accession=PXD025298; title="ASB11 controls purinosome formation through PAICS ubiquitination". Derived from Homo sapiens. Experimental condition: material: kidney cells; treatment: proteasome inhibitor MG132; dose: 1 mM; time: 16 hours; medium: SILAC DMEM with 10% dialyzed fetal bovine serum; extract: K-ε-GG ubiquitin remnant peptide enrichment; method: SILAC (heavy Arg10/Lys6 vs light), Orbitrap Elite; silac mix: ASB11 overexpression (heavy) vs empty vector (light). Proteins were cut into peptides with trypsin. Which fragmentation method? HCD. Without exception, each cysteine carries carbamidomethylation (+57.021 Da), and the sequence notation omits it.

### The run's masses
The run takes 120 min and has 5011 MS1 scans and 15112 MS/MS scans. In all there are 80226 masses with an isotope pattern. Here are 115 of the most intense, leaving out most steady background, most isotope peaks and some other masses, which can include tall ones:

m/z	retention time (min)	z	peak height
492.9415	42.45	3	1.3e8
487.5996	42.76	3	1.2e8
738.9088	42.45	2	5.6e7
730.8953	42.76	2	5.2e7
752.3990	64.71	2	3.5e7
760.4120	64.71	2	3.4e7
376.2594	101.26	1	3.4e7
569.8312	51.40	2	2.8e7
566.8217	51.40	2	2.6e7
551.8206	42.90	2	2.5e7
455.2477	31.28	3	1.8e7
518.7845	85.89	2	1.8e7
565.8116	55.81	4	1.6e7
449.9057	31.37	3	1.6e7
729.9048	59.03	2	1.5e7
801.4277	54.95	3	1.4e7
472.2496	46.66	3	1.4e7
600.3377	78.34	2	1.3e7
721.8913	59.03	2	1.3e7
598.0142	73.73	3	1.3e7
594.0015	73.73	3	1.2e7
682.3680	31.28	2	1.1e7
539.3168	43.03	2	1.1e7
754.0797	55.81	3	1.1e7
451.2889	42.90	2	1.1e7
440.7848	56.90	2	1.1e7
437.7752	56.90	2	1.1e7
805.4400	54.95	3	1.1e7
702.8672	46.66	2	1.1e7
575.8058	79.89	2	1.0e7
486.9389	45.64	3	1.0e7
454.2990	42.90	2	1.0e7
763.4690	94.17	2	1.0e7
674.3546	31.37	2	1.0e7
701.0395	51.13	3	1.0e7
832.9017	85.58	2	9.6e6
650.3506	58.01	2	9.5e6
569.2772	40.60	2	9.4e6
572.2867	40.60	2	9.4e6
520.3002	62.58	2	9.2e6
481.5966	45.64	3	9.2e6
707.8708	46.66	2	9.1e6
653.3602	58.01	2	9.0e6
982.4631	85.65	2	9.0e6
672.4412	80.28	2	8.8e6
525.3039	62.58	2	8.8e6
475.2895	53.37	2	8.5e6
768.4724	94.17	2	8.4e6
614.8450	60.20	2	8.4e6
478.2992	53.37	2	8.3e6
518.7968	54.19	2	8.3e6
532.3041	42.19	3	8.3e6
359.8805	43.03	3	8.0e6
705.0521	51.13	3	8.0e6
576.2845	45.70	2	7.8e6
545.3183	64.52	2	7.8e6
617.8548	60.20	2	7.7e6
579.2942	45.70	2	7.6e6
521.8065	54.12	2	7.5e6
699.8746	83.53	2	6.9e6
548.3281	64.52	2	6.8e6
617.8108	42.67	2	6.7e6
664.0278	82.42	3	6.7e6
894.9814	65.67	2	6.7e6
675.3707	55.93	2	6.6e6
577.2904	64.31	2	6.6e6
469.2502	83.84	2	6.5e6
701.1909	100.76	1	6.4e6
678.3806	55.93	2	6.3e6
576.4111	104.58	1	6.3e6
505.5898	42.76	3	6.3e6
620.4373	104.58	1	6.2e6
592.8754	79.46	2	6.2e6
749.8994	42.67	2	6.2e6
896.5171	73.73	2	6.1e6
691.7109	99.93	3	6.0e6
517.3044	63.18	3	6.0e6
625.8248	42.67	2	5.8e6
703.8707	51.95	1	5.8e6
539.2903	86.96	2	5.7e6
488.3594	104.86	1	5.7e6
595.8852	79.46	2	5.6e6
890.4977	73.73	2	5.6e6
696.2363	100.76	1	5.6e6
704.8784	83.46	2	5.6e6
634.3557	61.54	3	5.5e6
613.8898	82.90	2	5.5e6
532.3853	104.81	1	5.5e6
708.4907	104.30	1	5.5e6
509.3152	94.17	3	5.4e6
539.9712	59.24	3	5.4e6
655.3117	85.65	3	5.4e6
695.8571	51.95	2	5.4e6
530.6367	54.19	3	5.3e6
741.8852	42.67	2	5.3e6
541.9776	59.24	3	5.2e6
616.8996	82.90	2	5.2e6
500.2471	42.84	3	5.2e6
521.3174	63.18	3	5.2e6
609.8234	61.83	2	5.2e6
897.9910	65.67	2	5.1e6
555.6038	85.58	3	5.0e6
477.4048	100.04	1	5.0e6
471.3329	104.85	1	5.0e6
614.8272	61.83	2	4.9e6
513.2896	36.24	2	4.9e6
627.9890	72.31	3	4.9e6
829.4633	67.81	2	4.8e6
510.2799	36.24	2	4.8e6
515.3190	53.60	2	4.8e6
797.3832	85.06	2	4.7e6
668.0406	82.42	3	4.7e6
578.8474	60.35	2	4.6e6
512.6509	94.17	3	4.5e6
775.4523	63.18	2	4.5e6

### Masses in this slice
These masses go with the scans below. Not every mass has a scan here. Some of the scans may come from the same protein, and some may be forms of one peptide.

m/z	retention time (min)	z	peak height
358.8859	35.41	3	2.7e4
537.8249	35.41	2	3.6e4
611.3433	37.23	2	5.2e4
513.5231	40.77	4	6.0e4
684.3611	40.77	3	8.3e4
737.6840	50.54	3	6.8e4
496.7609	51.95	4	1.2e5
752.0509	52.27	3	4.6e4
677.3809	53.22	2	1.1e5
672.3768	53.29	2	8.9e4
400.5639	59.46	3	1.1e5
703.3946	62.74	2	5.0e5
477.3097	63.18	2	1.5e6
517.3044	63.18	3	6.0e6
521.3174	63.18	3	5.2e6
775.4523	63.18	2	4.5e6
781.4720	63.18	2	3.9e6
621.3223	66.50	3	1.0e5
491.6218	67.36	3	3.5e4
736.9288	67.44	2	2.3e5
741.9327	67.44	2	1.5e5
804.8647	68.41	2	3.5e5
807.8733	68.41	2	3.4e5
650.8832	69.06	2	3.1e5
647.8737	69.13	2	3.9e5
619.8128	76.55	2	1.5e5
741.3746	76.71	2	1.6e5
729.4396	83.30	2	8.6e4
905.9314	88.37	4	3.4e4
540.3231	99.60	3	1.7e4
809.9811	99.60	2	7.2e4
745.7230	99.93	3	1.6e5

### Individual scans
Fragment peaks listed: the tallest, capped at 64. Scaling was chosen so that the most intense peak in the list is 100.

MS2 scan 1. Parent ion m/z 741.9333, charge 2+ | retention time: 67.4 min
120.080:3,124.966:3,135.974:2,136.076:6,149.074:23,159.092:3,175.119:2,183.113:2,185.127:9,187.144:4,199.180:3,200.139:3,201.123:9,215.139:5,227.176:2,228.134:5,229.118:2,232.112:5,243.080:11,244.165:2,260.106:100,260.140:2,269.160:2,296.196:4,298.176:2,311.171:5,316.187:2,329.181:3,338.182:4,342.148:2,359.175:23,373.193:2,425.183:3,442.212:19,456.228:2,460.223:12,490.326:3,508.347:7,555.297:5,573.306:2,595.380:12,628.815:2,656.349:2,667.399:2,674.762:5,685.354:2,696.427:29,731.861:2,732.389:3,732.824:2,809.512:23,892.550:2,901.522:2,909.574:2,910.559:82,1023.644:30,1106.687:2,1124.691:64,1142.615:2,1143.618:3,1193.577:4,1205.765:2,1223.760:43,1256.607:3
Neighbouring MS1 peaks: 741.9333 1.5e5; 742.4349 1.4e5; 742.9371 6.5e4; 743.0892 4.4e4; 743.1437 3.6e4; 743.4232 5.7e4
Assignment: MQVTITLTSPIIR[Label:13C(6)15N(4)]
Chance of being right: 0.99
From: Zinc finger RNA-binding protein (ZFR, Q96KR1)
Annotated peaks: internal VT-H2O = 183.113; y1 = 185.127; internal TI-CO = 187.144; internal II-CO = 199.180; internal QV-CO = 200.139; internal VT = 201.123; internal TI = 215.139; internal II = 227.176; internal QV = 228.134; a2 = 232.112; b2-NH3 = 243.080; b2 = 260.106; internal SPI = 298.176; internal QVT-H2O = 311.171; internal TIT = 316.187; internal QVT = 329.181; b3-NH3 = 342.148; b3 = 359.175; b4-H2O = 442.212; b4 = 460.223; y4 = 508.347; b5-H2O = 555.297; b5 = 573.306; y5 = 595.380; b6-H2O = 656.349; y6 = 696.427; y7 = 809.512; y8-H2O = 892.550; y8 = 910.559; y9 = 1023.644; y10-H2O = 1106.687; y10 = 1124.691; y11 = 1223.760

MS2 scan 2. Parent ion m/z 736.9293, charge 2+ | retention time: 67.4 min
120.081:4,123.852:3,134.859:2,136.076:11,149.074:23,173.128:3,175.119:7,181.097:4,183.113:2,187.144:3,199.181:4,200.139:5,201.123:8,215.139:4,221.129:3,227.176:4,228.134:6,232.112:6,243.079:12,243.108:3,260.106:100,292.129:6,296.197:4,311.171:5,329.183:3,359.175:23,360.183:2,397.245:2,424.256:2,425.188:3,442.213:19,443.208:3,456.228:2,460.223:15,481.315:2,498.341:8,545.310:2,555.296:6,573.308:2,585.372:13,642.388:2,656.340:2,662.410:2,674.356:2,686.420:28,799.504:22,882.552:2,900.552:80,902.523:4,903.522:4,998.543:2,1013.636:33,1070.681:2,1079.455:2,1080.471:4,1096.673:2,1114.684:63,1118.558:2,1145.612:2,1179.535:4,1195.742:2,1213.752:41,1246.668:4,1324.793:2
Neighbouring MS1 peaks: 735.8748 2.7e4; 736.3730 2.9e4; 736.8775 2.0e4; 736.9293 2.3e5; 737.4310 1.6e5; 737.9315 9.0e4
Against scan 1, the neutral mass is about 10.01 Da lighter. The peaks in common include that scan's b2, b3, b4 and b5. Moved by the same mass: that scan's y1 to 175.119, y4 to 498.341, y5 to 585.372, y6 to 686.420, y7 to 799.504.
Assignment: MQVTITLTSPIIR
Chance of being right: 0.99
From: Zinc finger RNA-binding protein (ZFR, Q96KR1)
Annotated peaks: internal VT-CO = 173.128; y1 = 175.119; internal VT-H2O = 183.113; internal TI-CO = 187.144; internal II-CO = 199.181; internal QV-CO = 200.139; internal VT = 201.123; internal TI = 215.139; internal II = 227.176; internal QV = 228.134; a2 = 232.112; b2-NH3 = 243.079; b2 = 260.106; internal QVT-H2O = 311.171; internal QVT = 329.183; b3 = 359.175; b3 isotope = 360.183; b4-H2O = 442.213; b4 = 460.223; y4-NH3 = 481.315; y4 = 498.341; a5 = 545.310; b5-H2O = 555.296; b5 = 573.308; y5 = 585.372; b6-H2O = 656.340; y12-H2O^2 = 662.410; b6 = 674.356; y6 = 686.420; y7 = 799.504; y8 = 900.552; y9 = 1013.636; y10-H2O = 1096.673; y10 = 1114.684; y11-H2O = 1195.742; y11 = 1213.752; y12-NH3 = 1324.793

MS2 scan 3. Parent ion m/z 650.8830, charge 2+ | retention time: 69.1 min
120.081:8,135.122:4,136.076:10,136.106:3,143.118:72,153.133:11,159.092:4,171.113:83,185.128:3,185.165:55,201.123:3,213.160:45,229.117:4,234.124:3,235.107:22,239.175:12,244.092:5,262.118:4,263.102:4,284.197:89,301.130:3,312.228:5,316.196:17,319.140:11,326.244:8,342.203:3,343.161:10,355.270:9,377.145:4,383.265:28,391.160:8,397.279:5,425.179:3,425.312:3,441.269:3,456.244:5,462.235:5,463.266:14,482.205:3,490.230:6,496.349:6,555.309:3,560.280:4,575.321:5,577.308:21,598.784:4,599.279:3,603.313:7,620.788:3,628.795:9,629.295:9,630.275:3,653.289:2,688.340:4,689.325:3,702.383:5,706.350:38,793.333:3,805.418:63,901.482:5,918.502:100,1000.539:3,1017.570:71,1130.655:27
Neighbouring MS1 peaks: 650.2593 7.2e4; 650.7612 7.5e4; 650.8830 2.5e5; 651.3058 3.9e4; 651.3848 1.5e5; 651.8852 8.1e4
Assignment: AVIVLVENFYK[Label:13C(6)]
Chance of being right: 0.99
From: Protein S100-A16 (S100A16, Q96FQ6)
Annotated peaks: imm F = 120.081; y1-H2O = 135.122; imm Y = 136.076; y1-NH3 = 136.106; a2 = 143.118; y1 = 153.133; b2 = 171.113; internal VI-CO = 185.165; internal VE-CO = 201.123; internal VI = 213.160; internal VE = 229.117; internal NF-CO = 234.124; internal EN = 244.092; internal NF = 262.118; b3 = 284.197; internal VIV = 312.228; y2 = 316.196; internal IVL = 326.244; internal LVE = 342.203; internal VEN = 343.161; a4 = 355.270; b4 = 383.265; internal ENF = 391.160; internal NFY = 425.179; internal VIVL = 425.312; internal VLVE = 441.269; internal LVEN = 456.244; y3 = 463.266; internal VENF = 490.230; b5 = 496.349; y4-NH3 = 560.280; y4 = 577.308; y5-H2O = 688.340; y5-NH3 = 689.325; y5 = 706.350; y6 = 805.418; y7-NH3 = 901.482; y7 = 918.502; y8-NH3 = 1000.539; y8 = 1017.570; y9 = 1130.655

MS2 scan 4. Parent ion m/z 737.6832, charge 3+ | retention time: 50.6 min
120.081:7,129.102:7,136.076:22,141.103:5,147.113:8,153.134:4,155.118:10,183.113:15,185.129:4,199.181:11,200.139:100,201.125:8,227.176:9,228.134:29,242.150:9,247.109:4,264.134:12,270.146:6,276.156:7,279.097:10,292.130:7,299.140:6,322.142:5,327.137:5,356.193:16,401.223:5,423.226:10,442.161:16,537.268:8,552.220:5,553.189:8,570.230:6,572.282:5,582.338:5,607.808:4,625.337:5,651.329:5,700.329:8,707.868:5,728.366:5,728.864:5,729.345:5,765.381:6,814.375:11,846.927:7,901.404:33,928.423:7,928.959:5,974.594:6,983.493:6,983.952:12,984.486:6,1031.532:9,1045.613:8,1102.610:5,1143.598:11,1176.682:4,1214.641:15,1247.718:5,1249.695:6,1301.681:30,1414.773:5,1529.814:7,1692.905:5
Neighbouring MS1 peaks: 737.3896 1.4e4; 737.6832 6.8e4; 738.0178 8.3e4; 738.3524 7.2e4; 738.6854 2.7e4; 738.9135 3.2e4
Assignment: NLQYYDISAK[GG]SNYNFEK
Chance of being right: 0.99
From: GTP-binding nuclear protein Ran (RAN, P62826)
Annotated peaks: imm F = 120.081; y1-H2O = 129.102; imm Y = 136.076; y1 = 147.113; internal IS-H2O = 183.113; a2 = 200.139; internal IS = 201.125; b2 = 228.134; internal LQ = 242.150; internal QY-CO = 264.134; y2 = 276.156; internal YD = 279.097; internal QY = 292.130; internal YY-CO = 299.140; internal YY = 327.137; b3 = 356.193; y3 = 423.226; internal YYD = 442.161; y4 = 537.268; internal QYYD = 570.230; y8^2 = 572.282; y9^2 = 607.808; y10^2 = 651.329; y5 = 700.329; y11^2 = 707.868; y12^2 = 765.381; y6 = 814.375; y7 = 901.404; y14^2 = 928.423; y15-NH3^2 = 983.952

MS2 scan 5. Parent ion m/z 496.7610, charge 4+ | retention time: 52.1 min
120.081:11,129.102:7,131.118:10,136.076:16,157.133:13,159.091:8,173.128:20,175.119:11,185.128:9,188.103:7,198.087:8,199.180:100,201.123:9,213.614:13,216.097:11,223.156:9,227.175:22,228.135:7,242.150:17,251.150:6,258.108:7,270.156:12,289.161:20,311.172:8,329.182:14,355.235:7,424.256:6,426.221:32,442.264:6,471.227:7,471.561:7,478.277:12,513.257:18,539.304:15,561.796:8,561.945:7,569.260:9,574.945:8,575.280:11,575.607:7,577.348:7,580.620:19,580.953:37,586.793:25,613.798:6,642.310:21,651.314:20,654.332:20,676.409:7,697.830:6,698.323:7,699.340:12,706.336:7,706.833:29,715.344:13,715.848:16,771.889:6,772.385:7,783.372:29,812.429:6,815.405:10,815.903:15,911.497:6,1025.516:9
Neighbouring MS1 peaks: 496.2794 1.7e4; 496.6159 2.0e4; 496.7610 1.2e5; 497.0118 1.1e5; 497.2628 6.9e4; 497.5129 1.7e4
Assignment: LIQSLQEFK[GG]EDIHNR
Chance of being right: 0.99
From: Transcription elongation factor A protein-like 9 (TCEAL9, Q9UHQ7)
Annotated peaks: imm F = 120.081; internal SL-CO = 173.128; y1 = 175.119; internal QS-CO = 188.103; internal QS-H2O = 198.087; a2 = 199.180; internal SL = 201.123; y3^2 = 213.614; internal QS = 216.097; internal IH-CO = 223.156; b2 = 227.175; internal IQ = 242.150; internal IH = 251.150; internal QE = 258.108; y4^2 = 270.156; y2 = 289.161; internal IQS-H2O = 311.172; internal IQS = 329.182; b3 = 355.235; b4-H2O = 424.256; y3 = 426.221; b4 = 442.264; y7^2 = 513.257; y4 = 539.304; y8^2 = 586.793; y9-H2O^2 = 642.310; y9^2 = 651.314; y5 = 654.332; y10-H2O^2 = 706.336; y10-NH3^2 = 706.833; y10^2 = 715.344; y10^2 isotope = 715.848; y11^2 = 771.889; y11^2 isotope = 772.385; y6 = 783.372; y12^2 = 815.405; y12^2 isotope = 815.903; y7 = 1025.516

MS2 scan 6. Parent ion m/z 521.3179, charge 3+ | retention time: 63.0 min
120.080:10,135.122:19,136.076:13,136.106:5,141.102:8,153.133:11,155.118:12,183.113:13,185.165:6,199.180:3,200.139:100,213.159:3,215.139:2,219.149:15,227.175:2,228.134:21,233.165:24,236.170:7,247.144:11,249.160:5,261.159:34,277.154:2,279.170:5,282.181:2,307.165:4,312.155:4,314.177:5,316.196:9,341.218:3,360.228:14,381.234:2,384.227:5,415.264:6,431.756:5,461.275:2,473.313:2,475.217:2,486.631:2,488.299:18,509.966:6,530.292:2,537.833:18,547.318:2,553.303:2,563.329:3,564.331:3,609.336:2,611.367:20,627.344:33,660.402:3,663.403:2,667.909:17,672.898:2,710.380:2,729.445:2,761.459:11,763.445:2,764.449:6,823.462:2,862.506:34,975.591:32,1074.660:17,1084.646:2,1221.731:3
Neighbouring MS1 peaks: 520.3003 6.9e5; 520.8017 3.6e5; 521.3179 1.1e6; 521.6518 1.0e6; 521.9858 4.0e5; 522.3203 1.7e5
Assignment: NILFVITK[Label:13C(6)]PDVYK[Label:13C(6)]
Chance of being right: 0.99
From: Nascent polypeptide-associated complex subunit alpha (NACA, Q13765) (or a close relative)
Annotated peaks: imm F = 120.080; y1-H2O = 135.122; imm Y = 136.076; y1-NH3 = 136.106; y1 = 153.133; internal VI-CO = 185.165; internal IL-CO = 199.180; a2 = 200.139; internal VI = 213.159; internal IT = 215.139; internal FV-CO = 219.149; internal IL = 227.175; b2 = 228.134; internal LF-CO = 233.165; internal TK[Label:13C(6)] = 236.170; internal FV = 247.144; internal LF = 261.159; internal PDV = 312.155; y5^2 = 314.177; y2 = 316.196; b3 = 341.218; internal LFV = 360.228; y6^2 = 381.234; y3 = 415.264; y7^2 = 431.756; internal FVIT = 461.275; internal ILFV = 473.313; internal PDVY = 475.217; y4 = 530.292; y9^2 = 537.833; y5-H2O = 609.336; y10^2 = 611.367; y5 = 627.344; y11^2 = 667.909; y6 = 761.459; y7 = 862.506; y8 = 975.591; y9 = 1074.660; y10 = 1221.731

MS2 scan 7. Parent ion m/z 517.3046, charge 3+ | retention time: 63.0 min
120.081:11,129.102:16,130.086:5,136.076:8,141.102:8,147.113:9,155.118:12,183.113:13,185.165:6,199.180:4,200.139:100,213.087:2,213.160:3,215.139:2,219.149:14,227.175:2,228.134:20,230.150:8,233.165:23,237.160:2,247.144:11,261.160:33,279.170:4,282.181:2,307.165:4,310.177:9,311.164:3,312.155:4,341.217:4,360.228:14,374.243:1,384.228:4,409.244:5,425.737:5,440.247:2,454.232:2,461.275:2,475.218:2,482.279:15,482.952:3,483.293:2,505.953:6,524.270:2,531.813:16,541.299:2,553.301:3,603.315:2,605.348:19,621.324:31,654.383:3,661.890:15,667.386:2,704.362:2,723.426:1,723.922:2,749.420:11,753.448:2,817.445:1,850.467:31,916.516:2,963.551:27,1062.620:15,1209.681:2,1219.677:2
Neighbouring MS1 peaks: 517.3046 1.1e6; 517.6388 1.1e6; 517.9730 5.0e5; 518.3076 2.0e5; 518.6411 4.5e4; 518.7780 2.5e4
Relative to scan 6, this peptide measures about 12.04 Da lighter. The peaks in common include that scan's b2 and b3. Moved by the same mass, divided by the ion's charge: scan 6's y6 to 749.420, y7 to 850.467, y7^2 to 425.737, y8 to 963.551, y9 to 1062.620.
Assignment: NILFVITKPDVYK
Chance of being right: 0.99
From: Nascent polypeptide-associated complex subunit alpha (NACA, Q13765) (or a close relative)
Annotated peaks: imm F = 120.081; y1-H2O = 129.102; y1-NH3 = 130.086; imm Y = 136.076; y1 = 147.113; internal VI-CO = 185.165; internal IL-CO = 199.180; a2 = 200.139; internal PD = 213.087; internal VI = 213.160; internal IT = 215.139; internal FV-CO = 219.149; internal IL = 227.175; b2 = 228.134; internal TK = 230.150; internal LF-CO = 233.165; internal FV = 247.144; internal LF = 261.160; y2 = 310.177; y5^2 = 311.164; internal PDV = 312.155; b3 = 341.217; internal LFV = 360.228; internal ILF = 374.243; y3 = 409.244; y7^2 = 425.737; internal KPDV = 440.247; internal FVIT = 461.275; internal PDVY = 475.218; y8^2 = 482.279; y4 = 524.270; y9^2 = 531.813; y5-H2O = 603.315; y10^2 = 605.348; y5 = 621.324; y11^2 = 661.890; y6 = 749.420; y7 = 850.467; y8 = 963.551; y9 = 1062.620; y10 = 1209.681

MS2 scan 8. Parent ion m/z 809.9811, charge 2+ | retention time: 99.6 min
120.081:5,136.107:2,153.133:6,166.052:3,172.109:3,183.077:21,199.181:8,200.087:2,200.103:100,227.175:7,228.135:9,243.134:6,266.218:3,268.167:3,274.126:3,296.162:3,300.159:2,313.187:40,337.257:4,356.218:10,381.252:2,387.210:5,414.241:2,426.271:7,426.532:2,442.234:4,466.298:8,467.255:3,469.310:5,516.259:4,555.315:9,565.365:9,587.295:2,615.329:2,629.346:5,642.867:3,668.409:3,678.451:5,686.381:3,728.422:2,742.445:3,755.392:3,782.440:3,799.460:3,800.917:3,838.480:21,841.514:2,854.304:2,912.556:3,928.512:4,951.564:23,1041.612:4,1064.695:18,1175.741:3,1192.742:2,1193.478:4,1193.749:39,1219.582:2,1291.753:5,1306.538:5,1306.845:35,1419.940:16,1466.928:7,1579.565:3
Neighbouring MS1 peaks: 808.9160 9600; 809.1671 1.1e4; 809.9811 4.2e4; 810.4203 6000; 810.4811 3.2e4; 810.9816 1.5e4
Assignment: AQIIELLCIVEALK[Label:13C(6)]
Chance of being right: 0.99
From: CD2-associated protein (CD2AP, Q9Y5K6)
Annotated peaks: y1-NH3 = 136.107; y1 = 153.133; a2 = 172.109; b2-NH3 = 183.077; internal II-CO = 199.181; b2 = 200.103; internal II = 227.175; internal IE = 243.134; y2 = 266.218; internal LC = 274.126; b3-NH3 = 296.162; internal VEA = 300.159; b3 = 313.187; y3 = 337.257; internal IIE = 356.218; internal LLC = 387.210; b4 = 426.271; y4 = 466.298; internal IIEL = 469.310; b5 = 555.315; y5 = 565.365; y6 = 678.451; y7 = 838.480; y8 = 951.564

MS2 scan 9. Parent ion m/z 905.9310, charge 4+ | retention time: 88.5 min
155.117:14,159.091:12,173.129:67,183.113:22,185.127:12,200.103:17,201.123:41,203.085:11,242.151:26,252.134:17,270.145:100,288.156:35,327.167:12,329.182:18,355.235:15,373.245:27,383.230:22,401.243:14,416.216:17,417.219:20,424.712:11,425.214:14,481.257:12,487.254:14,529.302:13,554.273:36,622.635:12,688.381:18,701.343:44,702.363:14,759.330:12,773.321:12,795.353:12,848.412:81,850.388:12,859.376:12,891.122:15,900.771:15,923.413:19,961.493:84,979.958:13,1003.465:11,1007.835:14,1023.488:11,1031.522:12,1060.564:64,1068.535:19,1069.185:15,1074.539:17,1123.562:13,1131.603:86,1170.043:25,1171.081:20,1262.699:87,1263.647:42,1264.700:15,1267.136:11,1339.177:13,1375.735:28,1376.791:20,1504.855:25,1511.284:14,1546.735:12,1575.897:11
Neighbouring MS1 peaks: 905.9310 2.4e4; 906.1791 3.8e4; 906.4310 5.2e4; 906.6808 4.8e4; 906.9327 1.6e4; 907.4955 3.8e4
Assignment: ISSIQATTAAGSGHPTSCCSAAEIMAVLFFHTMR[Label:13C(6)15N(4)]
Chance of being right: 0.90
From: Transketolase (TKT, P29401)
Annotated peaks: a2 = 173.129; b2-H2O = 183.113; y1 = 185.127; y3-H2O^2 = 200.103; b2 = 201.123; internal MA = 203.085; internal IQ = 242.151; b3-H2O = 270.145; b3 = 288.156; internal SIQ = 329.182; a4 = 373.245; b4-H2O = 383.230; b4 = 401.243; internal SSIQ = 416.216; y3 = 417.219; y6^2 = 424.712; y7^2 = 481.257; b5 = 529.302; y4 = 554.273; y11^2 = 688.381; y5 = 701.343; y6 = 848.412; y7 = 961.493; b21^2 = 1023.488; y8 = 1060.564; y9 = 1131.603; y20^2 = 1170.043; y11 = 1375.735; y29^2 = 1546.735

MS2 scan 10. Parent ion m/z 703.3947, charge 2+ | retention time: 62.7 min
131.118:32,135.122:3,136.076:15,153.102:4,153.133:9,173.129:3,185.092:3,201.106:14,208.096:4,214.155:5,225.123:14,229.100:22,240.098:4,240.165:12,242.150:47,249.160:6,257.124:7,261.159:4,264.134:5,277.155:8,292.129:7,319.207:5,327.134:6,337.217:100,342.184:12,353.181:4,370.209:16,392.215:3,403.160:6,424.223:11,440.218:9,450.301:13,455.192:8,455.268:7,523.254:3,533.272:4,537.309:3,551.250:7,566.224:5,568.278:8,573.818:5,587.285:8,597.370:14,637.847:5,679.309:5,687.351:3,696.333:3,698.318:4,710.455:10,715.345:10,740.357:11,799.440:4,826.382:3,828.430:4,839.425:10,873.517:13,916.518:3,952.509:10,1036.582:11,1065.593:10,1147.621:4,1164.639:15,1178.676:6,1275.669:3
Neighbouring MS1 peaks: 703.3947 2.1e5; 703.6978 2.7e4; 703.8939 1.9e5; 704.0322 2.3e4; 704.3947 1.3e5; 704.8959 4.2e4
Assignment: LQQYYIFIPSK[Label:13C(6)]
Chance of being right: 0.99
From: Probable ATP-dependent RNA helicase DDX47 (DDX47, Q9H0S4)
Annotated peaks: y1-H2O = 135.122; imm Y = 136.076; y1 = 153.133; internal PS = 185.092; a2 = 214.155; b2-NH3 = 225.123; y2 = 240.165; b2 = 242.150; internal YI-CO = 249.160; internal QQ = 257.124; internal IF = 261.159; internal QY-CO = 264.134; internal YI = 277.155; internal QY = 292.129; y3-H2O = 319.207; internal YY = 327.134; y3 = 337.217; b3-NH3 = 353.181; b3 = 370.209; internal YIF = 424.223; internal YYI = 440.218; y4 = 450.301; internal QYY = 455.192; b4 = 533.272; internal YIFI = 537.309; internal QYYI = 568.278; y9-H2O^2 = 573.818; internal YYIF = 587.285; y5 = 597.370; y10-H2O^2 = 637.847; b5-NH3 = 679.309; b5 = 696.333; y6 = 710.455; y7 = 873.517; y8 = 1036.582; y9-NH3 = 1147.621; y9 = 1164.639; y10-NH3 = 1275.669

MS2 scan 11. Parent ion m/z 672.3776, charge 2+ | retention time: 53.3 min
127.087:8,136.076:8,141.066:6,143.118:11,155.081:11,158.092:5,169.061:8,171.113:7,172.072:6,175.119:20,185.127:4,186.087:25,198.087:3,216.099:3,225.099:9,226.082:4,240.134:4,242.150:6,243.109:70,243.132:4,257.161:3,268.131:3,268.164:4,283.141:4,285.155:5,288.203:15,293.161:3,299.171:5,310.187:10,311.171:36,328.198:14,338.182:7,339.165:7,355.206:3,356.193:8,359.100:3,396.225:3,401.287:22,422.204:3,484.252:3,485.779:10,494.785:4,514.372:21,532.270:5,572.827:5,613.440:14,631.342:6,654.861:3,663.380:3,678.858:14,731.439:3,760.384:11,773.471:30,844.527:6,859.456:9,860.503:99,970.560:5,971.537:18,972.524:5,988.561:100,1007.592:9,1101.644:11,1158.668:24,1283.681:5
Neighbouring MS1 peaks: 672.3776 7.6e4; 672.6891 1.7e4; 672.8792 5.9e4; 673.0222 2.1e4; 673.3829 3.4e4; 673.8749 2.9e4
Assignment: ANGLQSCVIIIR
Chance of being right: 0.99
From: Zinc finger RNA-binding protein (ZFR, Q96KR1)
Annotated peaks: internal GL-CO = 143.118; a2 = 158.092; b2-NH3 = 169.061; internal GL = 171.113; internal NG = 172.072; y1 = 175.119; b2 = 186.087; internal QS-H2O = 198.087; internal QS = 216.099; b3-H2O = 225.099; b3-NH3 = 226.082; internal LQ = 242.150; b3 = 243.109; internal NGL = 285.155; y2 = 288.203; internal GLQ = 299.171; a4 = 328.198; b4-H2O = 338.182; b4-NH3 = 339.165; b4 = 356.193; y3 = 401.287; b5 = 484.252; y8-H2O^2 = 485.779; y8^2 = 494.785; y4 = 514.372; y5 = 613.440; y6 = 773.471; y7 = 860.503; y8-H2O = 970.560; y8-NH3 = 971.537; y8-NH3 isotope = 972.524; y8 = 988.561; y9 = 1101.644; y10 = 1158.668

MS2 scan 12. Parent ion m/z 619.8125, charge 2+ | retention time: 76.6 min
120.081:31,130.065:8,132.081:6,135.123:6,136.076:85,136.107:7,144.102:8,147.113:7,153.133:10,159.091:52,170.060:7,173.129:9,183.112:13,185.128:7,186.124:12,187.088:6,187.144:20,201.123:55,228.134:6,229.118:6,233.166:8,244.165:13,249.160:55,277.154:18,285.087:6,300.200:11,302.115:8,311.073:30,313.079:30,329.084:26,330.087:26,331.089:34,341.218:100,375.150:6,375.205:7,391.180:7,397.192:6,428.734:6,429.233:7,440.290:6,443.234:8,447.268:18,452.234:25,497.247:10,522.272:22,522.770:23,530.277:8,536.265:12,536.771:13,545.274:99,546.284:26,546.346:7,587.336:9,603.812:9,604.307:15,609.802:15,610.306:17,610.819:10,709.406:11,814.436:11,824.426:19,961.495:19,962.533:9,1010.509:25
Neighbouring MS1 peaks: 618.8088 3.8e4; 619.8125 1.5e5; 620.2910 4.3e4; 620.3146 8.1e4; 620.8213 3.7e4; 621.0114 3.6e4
Assignment: EVWDYVFFK[Label:13C(6)]
Chance of being right: 0.99
From: Leucine--tRNA ligase, cytoplasmic (LARS1, Q9P2J5)
Annotated peaks: imm F = 120.081; y1-H2O = 135.123; imm Y = 136.076; y1-NH3 = 136.107; y1 = 153.133; imm W = 159.091; a2 = 201.123; b2 = 229.118; y2 = 300.200; b3-H2O = 397.192; y3 = 447.268; y7-NH3^2 = 497.247; y8-H2O^2 = 546.284; y4 = 546.346; p-H2O^2 = 610.819; y5 = 709.406; y6 = 824.426; y7 = 1010.509

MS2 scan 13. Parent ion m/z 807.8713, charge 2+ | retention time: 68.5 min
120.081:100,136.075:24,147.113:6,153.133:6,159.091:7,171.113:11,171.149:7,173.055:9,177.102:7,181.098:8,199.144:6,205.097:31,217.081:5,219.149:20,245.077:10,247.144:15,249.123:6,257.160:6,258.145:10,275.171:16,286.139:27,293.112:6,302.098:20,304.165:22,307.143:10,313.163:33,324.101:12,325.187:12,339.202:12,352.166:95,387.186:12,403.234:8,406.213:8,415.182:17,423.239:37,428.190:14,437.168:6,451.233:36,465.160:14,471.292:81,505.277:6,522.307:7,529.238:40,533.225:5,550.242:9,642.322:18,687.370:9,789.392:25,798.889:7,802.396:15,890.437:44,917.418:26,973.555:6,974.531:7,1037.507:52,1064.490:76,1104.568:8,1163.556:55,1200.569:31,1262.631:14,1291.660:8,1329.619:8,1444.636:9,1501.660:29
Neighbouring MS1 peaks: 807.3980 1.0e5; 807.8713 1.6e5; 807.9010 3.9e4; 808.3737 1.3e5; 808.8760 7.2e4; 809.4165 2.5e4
Assignment: IGDEYFTFITDCK[Label:13C(6)]
Chance of being right: 0.90
From: T-complex protein 1 subunit gamma (CCT3, P49368)
Annotated peaks: imm F = 120.081; imm Y = 136.075; y1 = 153.133; b2 = 171.113; a3 = 258.145; b3 = 286.139; internal GDE = 302.098; y2 = 313.163; a4 = 387.186; b4 = 415.182; y3 = 428.190; internal GDEY = 465.160; y4 = 529.238; y5 = 642.322; y6 = 789.392; y7 = 890.437; y8 = 1037.507; y9 = 1200.569; y10 = 1329.619; y11 = 1444.636; y12 = 1501.660

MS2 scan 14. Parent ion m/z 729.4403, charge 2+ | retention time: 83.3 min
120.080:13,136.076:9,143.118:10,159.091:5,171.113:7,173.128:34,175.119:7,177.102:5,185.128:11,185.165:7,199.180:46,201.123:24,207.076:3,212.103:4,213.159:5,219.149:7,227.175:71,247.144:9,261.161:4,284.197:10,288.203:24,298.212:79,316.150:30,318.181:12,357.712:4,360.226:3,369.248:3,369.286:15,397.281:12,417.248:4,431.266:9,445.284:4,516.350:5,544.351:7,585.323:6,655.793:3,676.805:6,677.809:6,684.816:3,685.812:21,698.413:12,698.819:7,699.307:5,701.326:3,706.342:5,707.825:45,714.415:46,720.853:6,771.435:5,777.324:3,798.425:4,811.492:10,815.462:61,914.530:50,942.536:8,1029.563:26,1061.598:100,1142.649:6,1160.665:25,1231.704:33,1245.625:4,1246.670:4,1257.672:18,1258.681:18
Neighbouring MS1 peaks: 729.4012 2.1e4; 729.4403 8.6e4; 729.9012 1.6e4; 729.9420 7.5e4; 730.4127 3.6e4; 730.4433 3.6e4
Assignment: LLAVFVTPLTDLR
Chance of being right: 0.99
From: DNA mismatch repair protein Msh2 (MSH2, P43246)
Annotated peaks: imm F = 120.080; internal AV-CO = 143.118; internal AV = 171.113; internal VT-CO = 173.128; y1 = 175.119; internal LA = 185.128; a2 = 199.180; internal VT = 201.123; internal VF-CO = 219.149; b2 = 227.175; internal VF = 247.144; internal LAV = 284.197; y2 = 288.203; b3 = 298.212; internal AVF = 318.181; y6^2 = 357.712; a4 = 369.286; b4 = 397.281; internal AVFV = 417.248; internal LAVF = 431.266; a5 = 516.350; b5 = 544.351; y6 = 714.415; y7 = 815.462; y8 = 914.530; y9 = 1061.598; y10-H2O = 1142.649; y10 = 1160.665; y11 = 1231.704

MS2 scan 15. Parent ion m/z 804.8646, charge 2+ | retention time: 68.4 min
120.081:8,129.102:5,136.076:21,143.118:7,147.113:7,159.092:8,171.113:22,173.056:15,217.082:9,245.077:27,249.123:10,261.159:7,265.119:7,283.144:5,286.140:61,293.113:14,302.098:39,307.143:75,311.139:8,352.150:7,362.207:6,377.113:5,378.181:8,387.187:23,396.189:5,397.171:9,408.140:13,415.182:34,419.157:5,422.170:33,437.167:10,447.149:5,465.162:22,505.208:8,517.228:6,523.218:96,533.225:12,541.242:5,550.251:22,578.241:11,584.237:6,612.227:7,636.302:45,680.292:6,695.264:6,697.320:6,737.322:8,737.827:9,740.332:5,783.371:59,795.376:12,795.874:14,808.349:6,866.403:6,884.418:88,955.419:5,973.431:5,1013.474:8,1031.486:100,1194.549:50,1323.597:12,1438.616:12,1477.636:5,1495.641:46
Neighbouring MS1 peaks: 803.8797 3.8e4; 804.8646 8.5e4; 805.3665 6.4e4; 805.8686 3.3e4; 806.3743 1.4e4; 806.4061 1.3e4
Compared with scan 13, this peptide measures about 6.01 Da lighter. Shared peaks include that scan's b2, b3 and b4. Shifted by that mass: that scan's y2 to 307.143, y3 to 422.170, y4 to 523.218, y5 to 636.302, y6 to 783.371.
Assignment: IGDEYFTFITDCK
Chance of being right: 0.99
From: T-complex protein 1 subunit gamma (CCT3, P49368)
Annotated peaks: imm F = 120.081; y1-H2O = 129.102; imm Y = 136.076; a2 = 143.118; y1 = 147.113; b2 = 171.113; internal GD = 173.056; internal TD = 217.082; internal DE = 245.077; internal FT = 249.123; internal FI = 261.159; internal EY-CO = 265.119; internal YF-CO = 283.144; b3 = 286.140; internal EY = 293.113; internal GDE = 302.098; y2 = 307.143; internal YF = 311.139; internal TFI = 362.207; internal TDC = 377.113; internal FTF-H2O = 378.181; a4 = 387.187; internal FTF = 396.189; b4-H2O = 397.171; internal DEY = 408.140; b4 = 415.182; y3 = 422.170; internal GDEY = 465.162; y4-H2O = 505.208; y4 = 523.218; a5 = 550.251; b5 = 578.241; y5 = 636.302; y6 = 783.371; b7-H2O = 808.349; y7-H2O = 866.403; y7 = 884.418; b8-H2O = 955.419; b8 = 973.431; y8-H2O = 1013.474; y8 = 1031.486; y9 = 1194.549; y10 = 1323.597; y11 = 1438.616; y12-H2O = 1477.636; y12 = 1495.641

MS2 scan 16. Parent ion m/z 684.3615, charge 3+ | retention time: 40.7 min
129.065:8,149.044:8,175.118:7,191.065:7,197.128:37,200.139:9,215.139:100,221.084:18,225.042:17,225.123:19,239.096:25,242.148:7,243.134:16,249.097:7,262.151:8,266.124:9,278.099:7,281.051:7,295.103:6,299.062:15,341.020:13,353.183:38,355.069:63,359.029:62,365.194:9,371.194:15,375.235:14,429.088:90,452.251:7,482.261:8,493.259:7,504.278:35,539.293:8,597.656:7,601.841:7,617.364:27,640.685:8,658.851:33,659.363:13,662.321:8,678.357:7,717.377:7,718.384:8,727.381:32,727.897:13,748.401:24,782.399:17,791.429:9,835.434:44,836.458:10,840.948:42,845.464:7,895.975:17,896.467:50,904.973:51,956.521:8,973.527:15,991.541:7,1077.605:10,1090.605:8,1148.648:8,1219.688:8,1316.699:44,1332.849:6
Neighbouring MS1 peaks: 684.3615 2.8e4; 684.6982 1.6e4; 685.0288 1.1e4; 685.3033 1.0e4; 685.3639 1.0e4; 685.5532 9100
Assignment: EIQVQHPAAK[GG]SMIEISR
Chance of being right: 0.99
From: T-complex protein 1 subunit gamma (CCT3, P49368)
Annotated peaks: y1 = 175.118; a2 = 215.139; b2-H2O = 225.123; internal IQ = 242.148; b2 = 243.134; y2 = 262.151; internal QH = 266.124; b3-H2O = 353.183; internal VQH = 365.194; b3 = 371.194; y3 = 375.235; internal QVQH = 493.259; y4 = 504.278; y8^2 = 539.293; y5 = 617.364; y11^2 = 658.851; y11^2 isotope = 659.363; p-H2O^3 = 678.357; b6-H2O = 717.377; y12-H2O^2 = 718.384; y12^2 = 727.381; y6 = 748.401; y13-H2O^2 = 782.399; y13^2 = 791.429; y7 = 835.434; y14^2 = 840.948; y15-H2O^2 = 895.975; y15-NH3^2 = 896.467; y15^2 = 904.973; y11 = 1316.699

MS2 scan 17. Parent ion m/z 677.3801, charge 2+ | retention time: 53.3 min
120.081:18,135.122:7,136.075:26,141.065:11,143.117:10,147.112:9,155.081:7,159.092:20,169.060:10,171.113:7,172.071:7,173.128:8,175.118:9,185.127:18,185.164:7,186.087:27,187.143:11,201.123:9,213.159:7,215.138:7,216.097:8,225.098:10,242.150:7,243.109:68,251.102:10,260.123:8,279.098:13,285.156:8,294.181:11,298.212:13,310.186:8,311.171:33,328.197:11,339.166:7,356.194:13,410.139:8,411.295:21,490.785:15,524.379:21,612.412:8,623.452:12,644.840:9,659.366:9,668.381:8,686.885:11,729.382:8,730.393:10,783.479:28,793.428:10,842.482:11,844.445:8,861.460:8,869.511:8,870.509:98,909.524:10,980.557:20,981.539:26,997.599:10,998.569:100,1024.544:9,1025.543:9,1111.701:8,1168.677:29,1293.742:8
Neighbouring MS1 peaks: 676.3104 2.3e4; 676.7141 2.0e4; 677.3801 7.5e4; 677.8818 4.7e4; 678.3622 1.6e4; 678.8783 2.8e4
Against scan 11, this peptide measures about 10.00 Da heavier. The peaks in common include that scan's b2, b3 and b4. Shifted by that mass: scan 11's y1 to 185.127, y2 to 298.212, y3 to 411.295, y4 to 524.379, y5 to 623.452.
Assignment: ANGLQSCVIIIR[Label:13C(6)15N(4)]
Chance of being right: 0.99
From: Zinc finger RNA-binding protein (ZFR, Q96KR1)
Annotated peaks: internal GL-CO = 143.117; b2-NH3 = 169.060; internal GL = 171.113; internal NG = 172.071; y1 = 185.127; internal VI-CO = 185.164; b2 = 186.087; internal VI = 213.159; internal QS = 216.097; b3-H2O = 225.098; internal LQ = 242.150; b3 = 243.109; internal NGL = 285.156; y2 = 298.212; a4 = 328.197; b4-NH3 = 339.166; b4 = 356.194; y3 = 411.295; y8-H2O^2 = 490.785; y4 = 524.379; y5 = 623.452; p-H2O^2 = 668.381; y6 = 783.479; y7 = 870.509; y8-H2O = 980.557; y8-NH3 = 981.539; y8 = 998.569; y10 = 1168.677

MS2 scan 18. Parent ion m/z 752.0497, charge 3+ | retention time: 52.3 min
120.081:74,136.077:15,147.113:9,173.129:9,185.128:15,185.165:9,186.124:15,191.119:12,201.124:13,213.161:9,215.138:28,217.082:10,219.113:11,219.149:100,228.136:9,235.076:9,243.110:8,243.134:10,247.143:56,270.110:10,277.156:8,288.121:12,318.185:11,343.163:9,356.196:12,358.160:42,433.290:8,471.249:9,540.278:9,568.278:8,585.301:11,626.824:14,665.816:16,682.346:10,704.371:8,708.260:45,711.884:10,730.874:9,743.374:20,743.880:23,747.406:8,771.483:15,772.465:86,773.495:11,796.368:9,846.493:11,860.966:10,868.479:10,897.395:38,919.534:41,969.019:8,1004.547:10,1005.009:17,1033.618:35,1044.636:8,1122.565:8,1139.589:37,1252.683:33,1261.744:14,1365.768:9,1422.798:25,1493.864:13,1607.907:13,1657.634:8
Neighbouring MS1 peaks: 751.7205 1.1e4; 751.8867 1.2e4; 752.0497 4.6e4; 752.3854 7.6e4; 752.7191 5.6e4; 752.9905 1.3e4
Assignment: VFASELNAGIIK[GG]TDQNYEK
Chance of being right: 0.98
From: Leucine--tRNA ligase, cytoplasmic (LARS1, Q9P2J5)
Annotated peaks: imm F = 120.081; imm Y = 136.077; y1 = 147.113; a2 = 219.149; internal NAG = 243.110; b2 = 247.143; internal ASE-H2O = 270.110; internal ASE = 288.121; b3 = 318.185; internal LNAG = 356.196; y9^2 = 626.824; y11^2 = 711.884; b7-H2O = 743.374; y12^2 = 747.406; y6 = 796.368; y14^2 = 860.966; y7 = 897.395; y16^2 = 969.019; y17^2 = 1004.547; y8-NH3 = 1122.565; y8 = 1139.589; y9 = 1252.683; y10 = 1365.768; y11 = 1422.798

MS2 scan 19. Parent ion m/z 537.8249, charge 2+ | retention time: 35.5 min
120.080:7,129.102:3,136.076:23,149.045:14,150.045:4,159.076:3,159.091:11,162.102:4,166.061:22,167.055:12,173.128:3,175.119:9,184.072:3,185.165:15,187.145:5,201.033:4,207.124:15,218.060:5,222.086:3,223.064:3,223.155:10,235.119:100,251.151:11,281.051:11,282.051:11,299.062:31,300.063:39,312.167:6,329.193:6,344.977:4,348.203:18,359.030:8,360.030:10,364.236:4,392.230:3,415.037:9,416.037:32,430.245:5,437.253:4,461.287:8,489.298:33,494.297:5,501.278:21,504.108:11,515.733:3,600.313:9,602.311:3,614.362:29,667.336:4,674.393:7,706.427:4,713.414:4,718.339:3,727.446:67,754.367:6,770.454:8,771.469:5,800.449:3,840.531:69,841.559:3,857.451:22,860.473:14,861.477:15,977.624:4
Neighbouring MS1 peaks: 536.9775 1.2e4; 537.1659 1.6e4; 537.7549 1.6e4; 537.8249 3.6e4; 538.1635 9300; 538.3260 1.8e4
Assignment: PHIIIATPGR
Chance of being right: 0.99
From: Probable ATP-dependent RNA helicase DDX47 (DDX47, Q9H0S4)
Annotated peaks: y1 = 175.119; a2 = 207.124; internal HI-CO = 223.155; b2 = 235.119; internal HI = 251.151; y3-NH3 = 312.167; y3 = 329.193; b3 = 348.203; internal HII = 364.236; y4 = 430.245; b4 = 461.287; y9^2 = 489.298; y5 = 501.278; y6 = 614.362; y7 = 727.446; y8 = 840.531

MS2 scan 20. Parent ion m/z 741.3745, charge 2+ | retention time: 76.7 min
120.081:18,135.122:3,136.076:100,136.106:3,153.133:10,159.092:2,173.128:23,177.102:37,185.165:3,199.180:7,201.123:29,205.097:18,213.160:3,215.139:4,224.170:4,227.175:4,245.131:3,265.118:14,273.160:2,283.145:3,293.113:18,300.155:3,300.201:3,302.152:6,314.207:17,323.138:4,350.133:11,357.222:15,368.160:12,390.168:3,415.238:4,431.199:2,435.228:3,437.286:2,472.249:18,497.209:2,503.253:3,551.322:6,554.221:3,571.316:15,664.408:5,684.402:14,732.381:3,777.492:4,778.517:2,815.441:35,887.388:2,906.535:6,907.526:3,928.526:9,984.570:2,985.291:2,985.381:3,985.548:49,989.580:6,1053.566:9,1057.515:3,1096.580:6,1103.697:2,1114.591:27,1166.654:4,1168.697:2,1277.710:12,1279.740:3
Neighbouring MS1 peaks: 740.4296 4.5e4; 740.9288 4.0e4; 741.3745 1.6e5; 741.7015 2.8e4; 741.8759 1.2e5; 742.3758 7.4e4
Assignment: GFYEGIMLVDGFK[Label:13C(6)]
Chance of being right: 0.99
From: Leucine--tRNA ligase, cytoplasmic (LARS1, Q9P2J5)
Annotated peaks: imm F = 120.081; y1-H2O = 135.122; imm Y = 136.076; y1-NH3 = 136.106; y1 = 153.133; a2 = 177.102; internal LV-CO = 185.165; b2 = 205.097; internal LV = 213.160; internal IM = 245.131; internal YE-CO = 265.118; internal YE = 293.113; internal EGI = 300.155; y2 = 300.201; internal GIM = 302.152; internal YEG = 350.133; y3 = 357.222; b3 = 368.160; internal GIML = 415.238; internal EGIM = 431.199; y4 = 472.249; internal FYEG = 497.209; b5 = 554.221; y5 = 571.316; y6 = 684.402; y7 = 815.441; y8 = 928.526; y9 = 985.548; y10-H2O = 1096.580; y10 = 1114.591

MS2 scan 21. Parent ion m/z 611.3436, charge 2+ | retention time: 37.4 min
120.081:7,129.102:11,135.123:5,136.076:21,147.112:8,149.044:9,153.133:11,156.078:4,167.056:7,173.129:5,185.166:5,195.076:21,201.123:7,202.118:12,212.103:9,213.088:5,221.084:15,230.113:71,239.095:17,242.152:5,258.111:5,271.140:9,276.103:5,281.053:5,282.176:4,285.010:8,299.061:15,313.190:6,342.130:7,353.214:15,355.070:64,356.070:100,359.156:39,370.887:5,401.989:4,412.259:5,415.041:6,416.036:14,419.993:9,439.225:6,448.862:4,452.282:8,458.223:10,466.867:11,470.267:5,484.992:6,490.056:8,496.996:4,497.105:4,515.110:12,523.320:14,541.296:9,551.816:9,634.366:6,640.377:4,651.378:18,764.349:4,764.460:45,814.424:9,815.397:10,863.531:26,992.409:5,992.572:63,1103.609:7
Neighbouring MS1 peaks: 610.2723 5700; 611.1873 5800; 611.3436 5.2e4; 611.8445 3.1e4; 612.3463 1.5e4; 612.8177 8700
Assignment: TQEVLQAVAEK[Label:13C(6)]
Chance of being right: 0.99
From: A-kinase anchor protein 12 (AKAP12, Q02952)
Annotated peaks: y1-H2O = 135.123; y1 = 153.133; a2 = 202.118; b2-H2O = 212.103; b2-NH3 = 213.088; b2 = 230.113; internal LQ = 242.152; internal QE = 258.111; y2 = 282.176; internal LQA = 313.190; b3-NH3 = 342.130; y3 = 353.214; b3 = 359.156; internal VLQA = 412.259; y4 = 452.282; b4 = 458.223; internal QEVL = 470.267; y5 = 523.320; y10-H2O^2 = 551.816; y6 = 651.378; y7 = 764.460; y8 = 863.531; y9 = 992.572; y10-NH3 = 1103.609

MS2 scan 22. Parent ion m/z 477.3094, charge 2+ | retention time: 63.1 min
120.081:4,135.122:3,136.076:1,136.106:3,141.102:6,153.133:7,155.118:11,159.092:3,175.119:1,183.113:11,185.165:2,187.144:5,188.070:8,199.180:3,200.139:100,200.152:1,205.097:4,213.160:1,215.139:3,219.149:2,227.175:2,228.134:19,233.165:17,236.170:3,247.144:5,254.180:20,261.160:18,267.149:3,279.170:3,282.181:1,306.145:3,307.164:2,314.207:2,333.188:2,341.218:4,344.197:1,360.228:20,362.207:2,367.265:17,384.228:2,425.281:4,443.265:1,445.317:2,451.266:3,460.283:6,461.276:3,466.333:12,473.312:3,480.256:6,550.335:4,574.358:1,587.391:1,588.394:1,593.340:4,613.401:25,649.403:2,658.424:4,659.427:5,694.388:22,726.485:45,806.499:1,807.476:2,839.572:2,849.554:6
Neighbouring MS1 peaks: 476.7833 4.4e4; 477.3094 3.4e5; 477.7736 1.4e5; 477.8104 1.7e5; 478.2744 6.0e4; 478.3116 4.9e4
Against scan 6, this peptide measures about 608.33 Da lighter. Shared peaks include that scan's b2, b3 and y1. Moved by the same mass: that scan's y7 to 254.180 (y2 here), y8 to 367.265 (y3 here), y9 to 466.333 (y4 here), y10 to 613.401 (y5 here).
Assignment: NILFVITK[Label:13C(6)]
Chance of being right: 0.99
From: Nascent polypeptide-associated complex subunit alpha (NACA, Q13765) (or a close relative)
Annotated peaks: imm F = 120.081; y1-H2O = 135.122; y1-NH3 = 136.106; y1 = 153.133; internal VI-CO = 185.165; internal IT-CO = 187.144; internal IL-CO = 199.180; a2 = 200.139; internal VI = 213.160; internal IT = 215.139; internal FV-CO = 219.149; internal IL = 227.175; b2 = 228.134; internal LF-CO = 233.165; y2-H2O = 236.170; internal FV = 247.144; y2 = 254.180; internal LF = 261.160; internal VIT = 314.207; b3 = 341.218; internal LFV = 360.228; y3 = 367.265; internal FVIT = 461.276; y4 = 466.333; internal ILFV = 473.312; y5 = 613.401; y6 = 726.485; y7 = 839.572

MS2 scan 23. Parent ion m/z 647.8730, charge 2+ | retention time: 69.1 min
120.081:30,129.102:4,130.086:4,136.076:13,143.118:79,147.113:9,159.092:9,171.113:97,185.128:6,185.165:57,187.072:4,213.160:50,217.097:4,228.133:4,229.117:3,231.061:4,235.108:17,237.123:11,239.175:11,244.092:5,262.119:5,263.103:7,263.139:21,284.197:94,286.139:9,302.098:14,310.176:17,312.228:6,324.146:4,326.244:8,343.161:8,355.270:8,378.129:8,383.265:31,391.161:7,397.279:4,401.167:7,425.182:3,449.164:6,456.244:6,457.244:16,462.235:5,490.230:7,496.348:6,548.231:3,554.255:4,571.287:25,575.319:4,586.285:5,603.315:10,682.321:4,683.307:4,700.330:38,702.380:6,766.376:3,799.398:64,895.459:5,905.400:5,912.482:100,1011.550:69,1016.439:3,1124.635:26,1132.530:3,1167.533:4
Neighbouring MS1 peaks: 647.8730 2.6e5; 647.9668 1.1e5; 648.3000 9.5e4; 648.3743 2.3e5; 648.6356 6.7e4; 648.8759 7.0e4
Compared with scan 3, the neutral mass is about 6.02 Da lighter. Shared peaks include that scan's b2, b3, b4 and b5. Shifted by that mass: scan 3's y1 to 147.113, y2 to 310.176, y3 to 457.244, y4 to 571.287, y5 to 700.330.
Assignment: AVIVLVENFYK
Chance of being right: 0.99
From: Protein S100-A16 (S100A16, Q96FQ6)
Annotated peaks: imm F = 120.081; y1-H2O = 129.102; y1-NH3 = 130.086; imm Y = 136.076; a2 = 143.118; y1 = 147.113; b2 = 171.113; internal VI-CO = 185.165; internal VI = 213.160; internal VE = 229.117; internal EN = 244.092; internal NF = 262.119; b3 = 284.197; y2 = 310.176; internal VIV = 312.228; internal IVL = 326.244; internal VEN = 343.161; a4 = 355.270; b4 = 383.265; internal ENF = 391.161; internal NFY = 425.182; internal LVEN = 456.244; y3 = 457.244; internal VENF = 490.230; b5 = 496.348; y4-NH3 = 554.255; y4 = 571.287; y5-H2O = 682.321; y5-NH3 = 683.307; y5 = 700.330; y6 = 799.398; y7-NH3 = 895.459; y7 = 912.482; y8 = 1011.550; y9 = 1124.635

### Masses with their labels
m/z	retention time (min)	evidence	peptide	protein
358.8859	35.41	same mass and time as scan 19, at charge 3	PHIIIATPGR	DDX47
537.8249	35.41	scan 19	PHIIIATPGR	DDX47
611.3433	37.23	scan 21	TQEVLQAVAEK[Label:13C(6)]	AKAP12
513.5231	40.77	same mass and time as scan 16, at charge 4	EIQVQHPAAK[GG]SMIEISR	CCT3
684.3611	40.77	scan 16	EIQVQHPAAK[GG]SMIEISR	CCT3
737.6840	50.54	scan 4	NLQYYDISAK[GG]SNYNFEK	RAN
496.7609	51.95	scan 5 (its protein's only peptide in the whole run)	LIQSLQEFK[GG]EDIHNR	TCEAL9 (rests on one peptide)
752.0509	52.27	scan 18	VFASELNAGIIK[GG]TDQNYEK	LARS1
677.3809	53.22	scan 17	ANGLQSCVIIIR[Label:13C(6)15N(4)]	ZFR
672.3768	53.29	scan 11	ANGLQSCVIIIR	ZFR
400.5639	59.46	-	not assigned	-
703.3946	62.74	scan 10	LQQYYIFIPSK[Label:13C(6)]	DDX47
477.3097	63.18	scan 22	NILFVITK[Label:13C(6)]	NACA (or a close relative)
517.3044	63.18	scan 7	NILFVITKPDVYK	NACA (or a close relative)
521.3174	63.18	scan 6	NILFVITK[Label:13C(6)]PDVYK[Label:13C(6)]	NACA (or a close relative)
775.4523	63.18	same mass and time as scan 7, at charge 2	NILFVITKPDVYK	NACA (or a close relative)
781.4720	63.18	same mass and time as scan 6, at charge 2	NILFVITK[Label:13C(6)]PDVYK[Label:13C(6)]	NACA (or a close relative)
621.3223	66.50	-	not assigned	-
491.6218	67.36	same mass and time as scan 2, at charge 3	MQVTITLTSPIIR	ZFR
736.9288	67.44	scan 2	MQVTITLTSPIIR	ZFR
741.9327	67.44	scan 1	MQVTITLTSPIIR[Label:13C(6)15N(4)]	ZFR
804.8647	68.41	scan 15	IGDEYFTFITDCK	CCT3
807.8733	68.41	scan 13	IGDEYFTFITDCK[Label:13C(6)]	CCT3
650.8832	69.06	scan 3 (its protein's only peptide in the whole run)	AVIVLVENFYK[Label:13C(6)]	S100A16 (rests on one peptide)
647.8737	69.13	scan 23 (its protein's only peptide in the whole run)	AVIVLVENFYK	S100A16 (rests on one peptide)
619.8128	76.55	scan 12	EVWDYVFFK[Label:13C(6)]	LARS1
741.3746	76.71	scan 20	GFYEGIMLVDGFK[Label:13C(6)]	LARS1
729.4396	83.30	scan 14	LLAVFVTPLTDLR	MSH2
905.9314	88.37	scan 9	ISSIQATTAAGSGHPTSCCSAAEIMAVLFFHTMR[Label:13C(6)15N(4)]	TKT
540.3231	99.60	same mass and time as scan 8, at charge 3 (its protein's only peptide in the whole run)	AQIIELLCIVEALK[Label:13C(6)]	CD2AP (rests on one peptide)
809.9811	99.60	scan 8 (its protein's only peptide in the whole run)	AQIIELLCIVEALK[Label:13C(6)]	CD2AP (rests on one peptide)
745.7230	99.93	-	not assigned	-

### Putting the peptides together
- Scans 1, 2, 11 and 17: 2 peptides of Zinc finger RNA-binding protein (ZFR, Q96KR1). These scans cover residues 861-873 and 916-927 of its 1074 residues.
- Scans 6, 7 and 22: 2 peptides of Nascent polypeptide-associated complex subunit alpha (NACA, Q13765). These scans cover residues 101-113 of its 215 residues. Each could also come from a close relative.
- Scans 10 and 19: 2 peptides of Probable ATP-dependent RNA helicase DDX47 (DDX47, Q9H0S4). These scans cover residues 143-152 and 238-248 of its 455 residues.
- Scans 12, 18 and 20: 3 peptides of Leucine--tRNA ligase, cytoplasmic (LARS1, Q9P2J5). These scans cover residues 471-483, 633-641 and 796-814 of its 1176 residues.
- Scans 13, 15 and 16: 2 peptides of T-complex protein 1 subunit gamma (CCT3, P49368). These scans cover residues 69-85 and 355-367 of its 545 residues.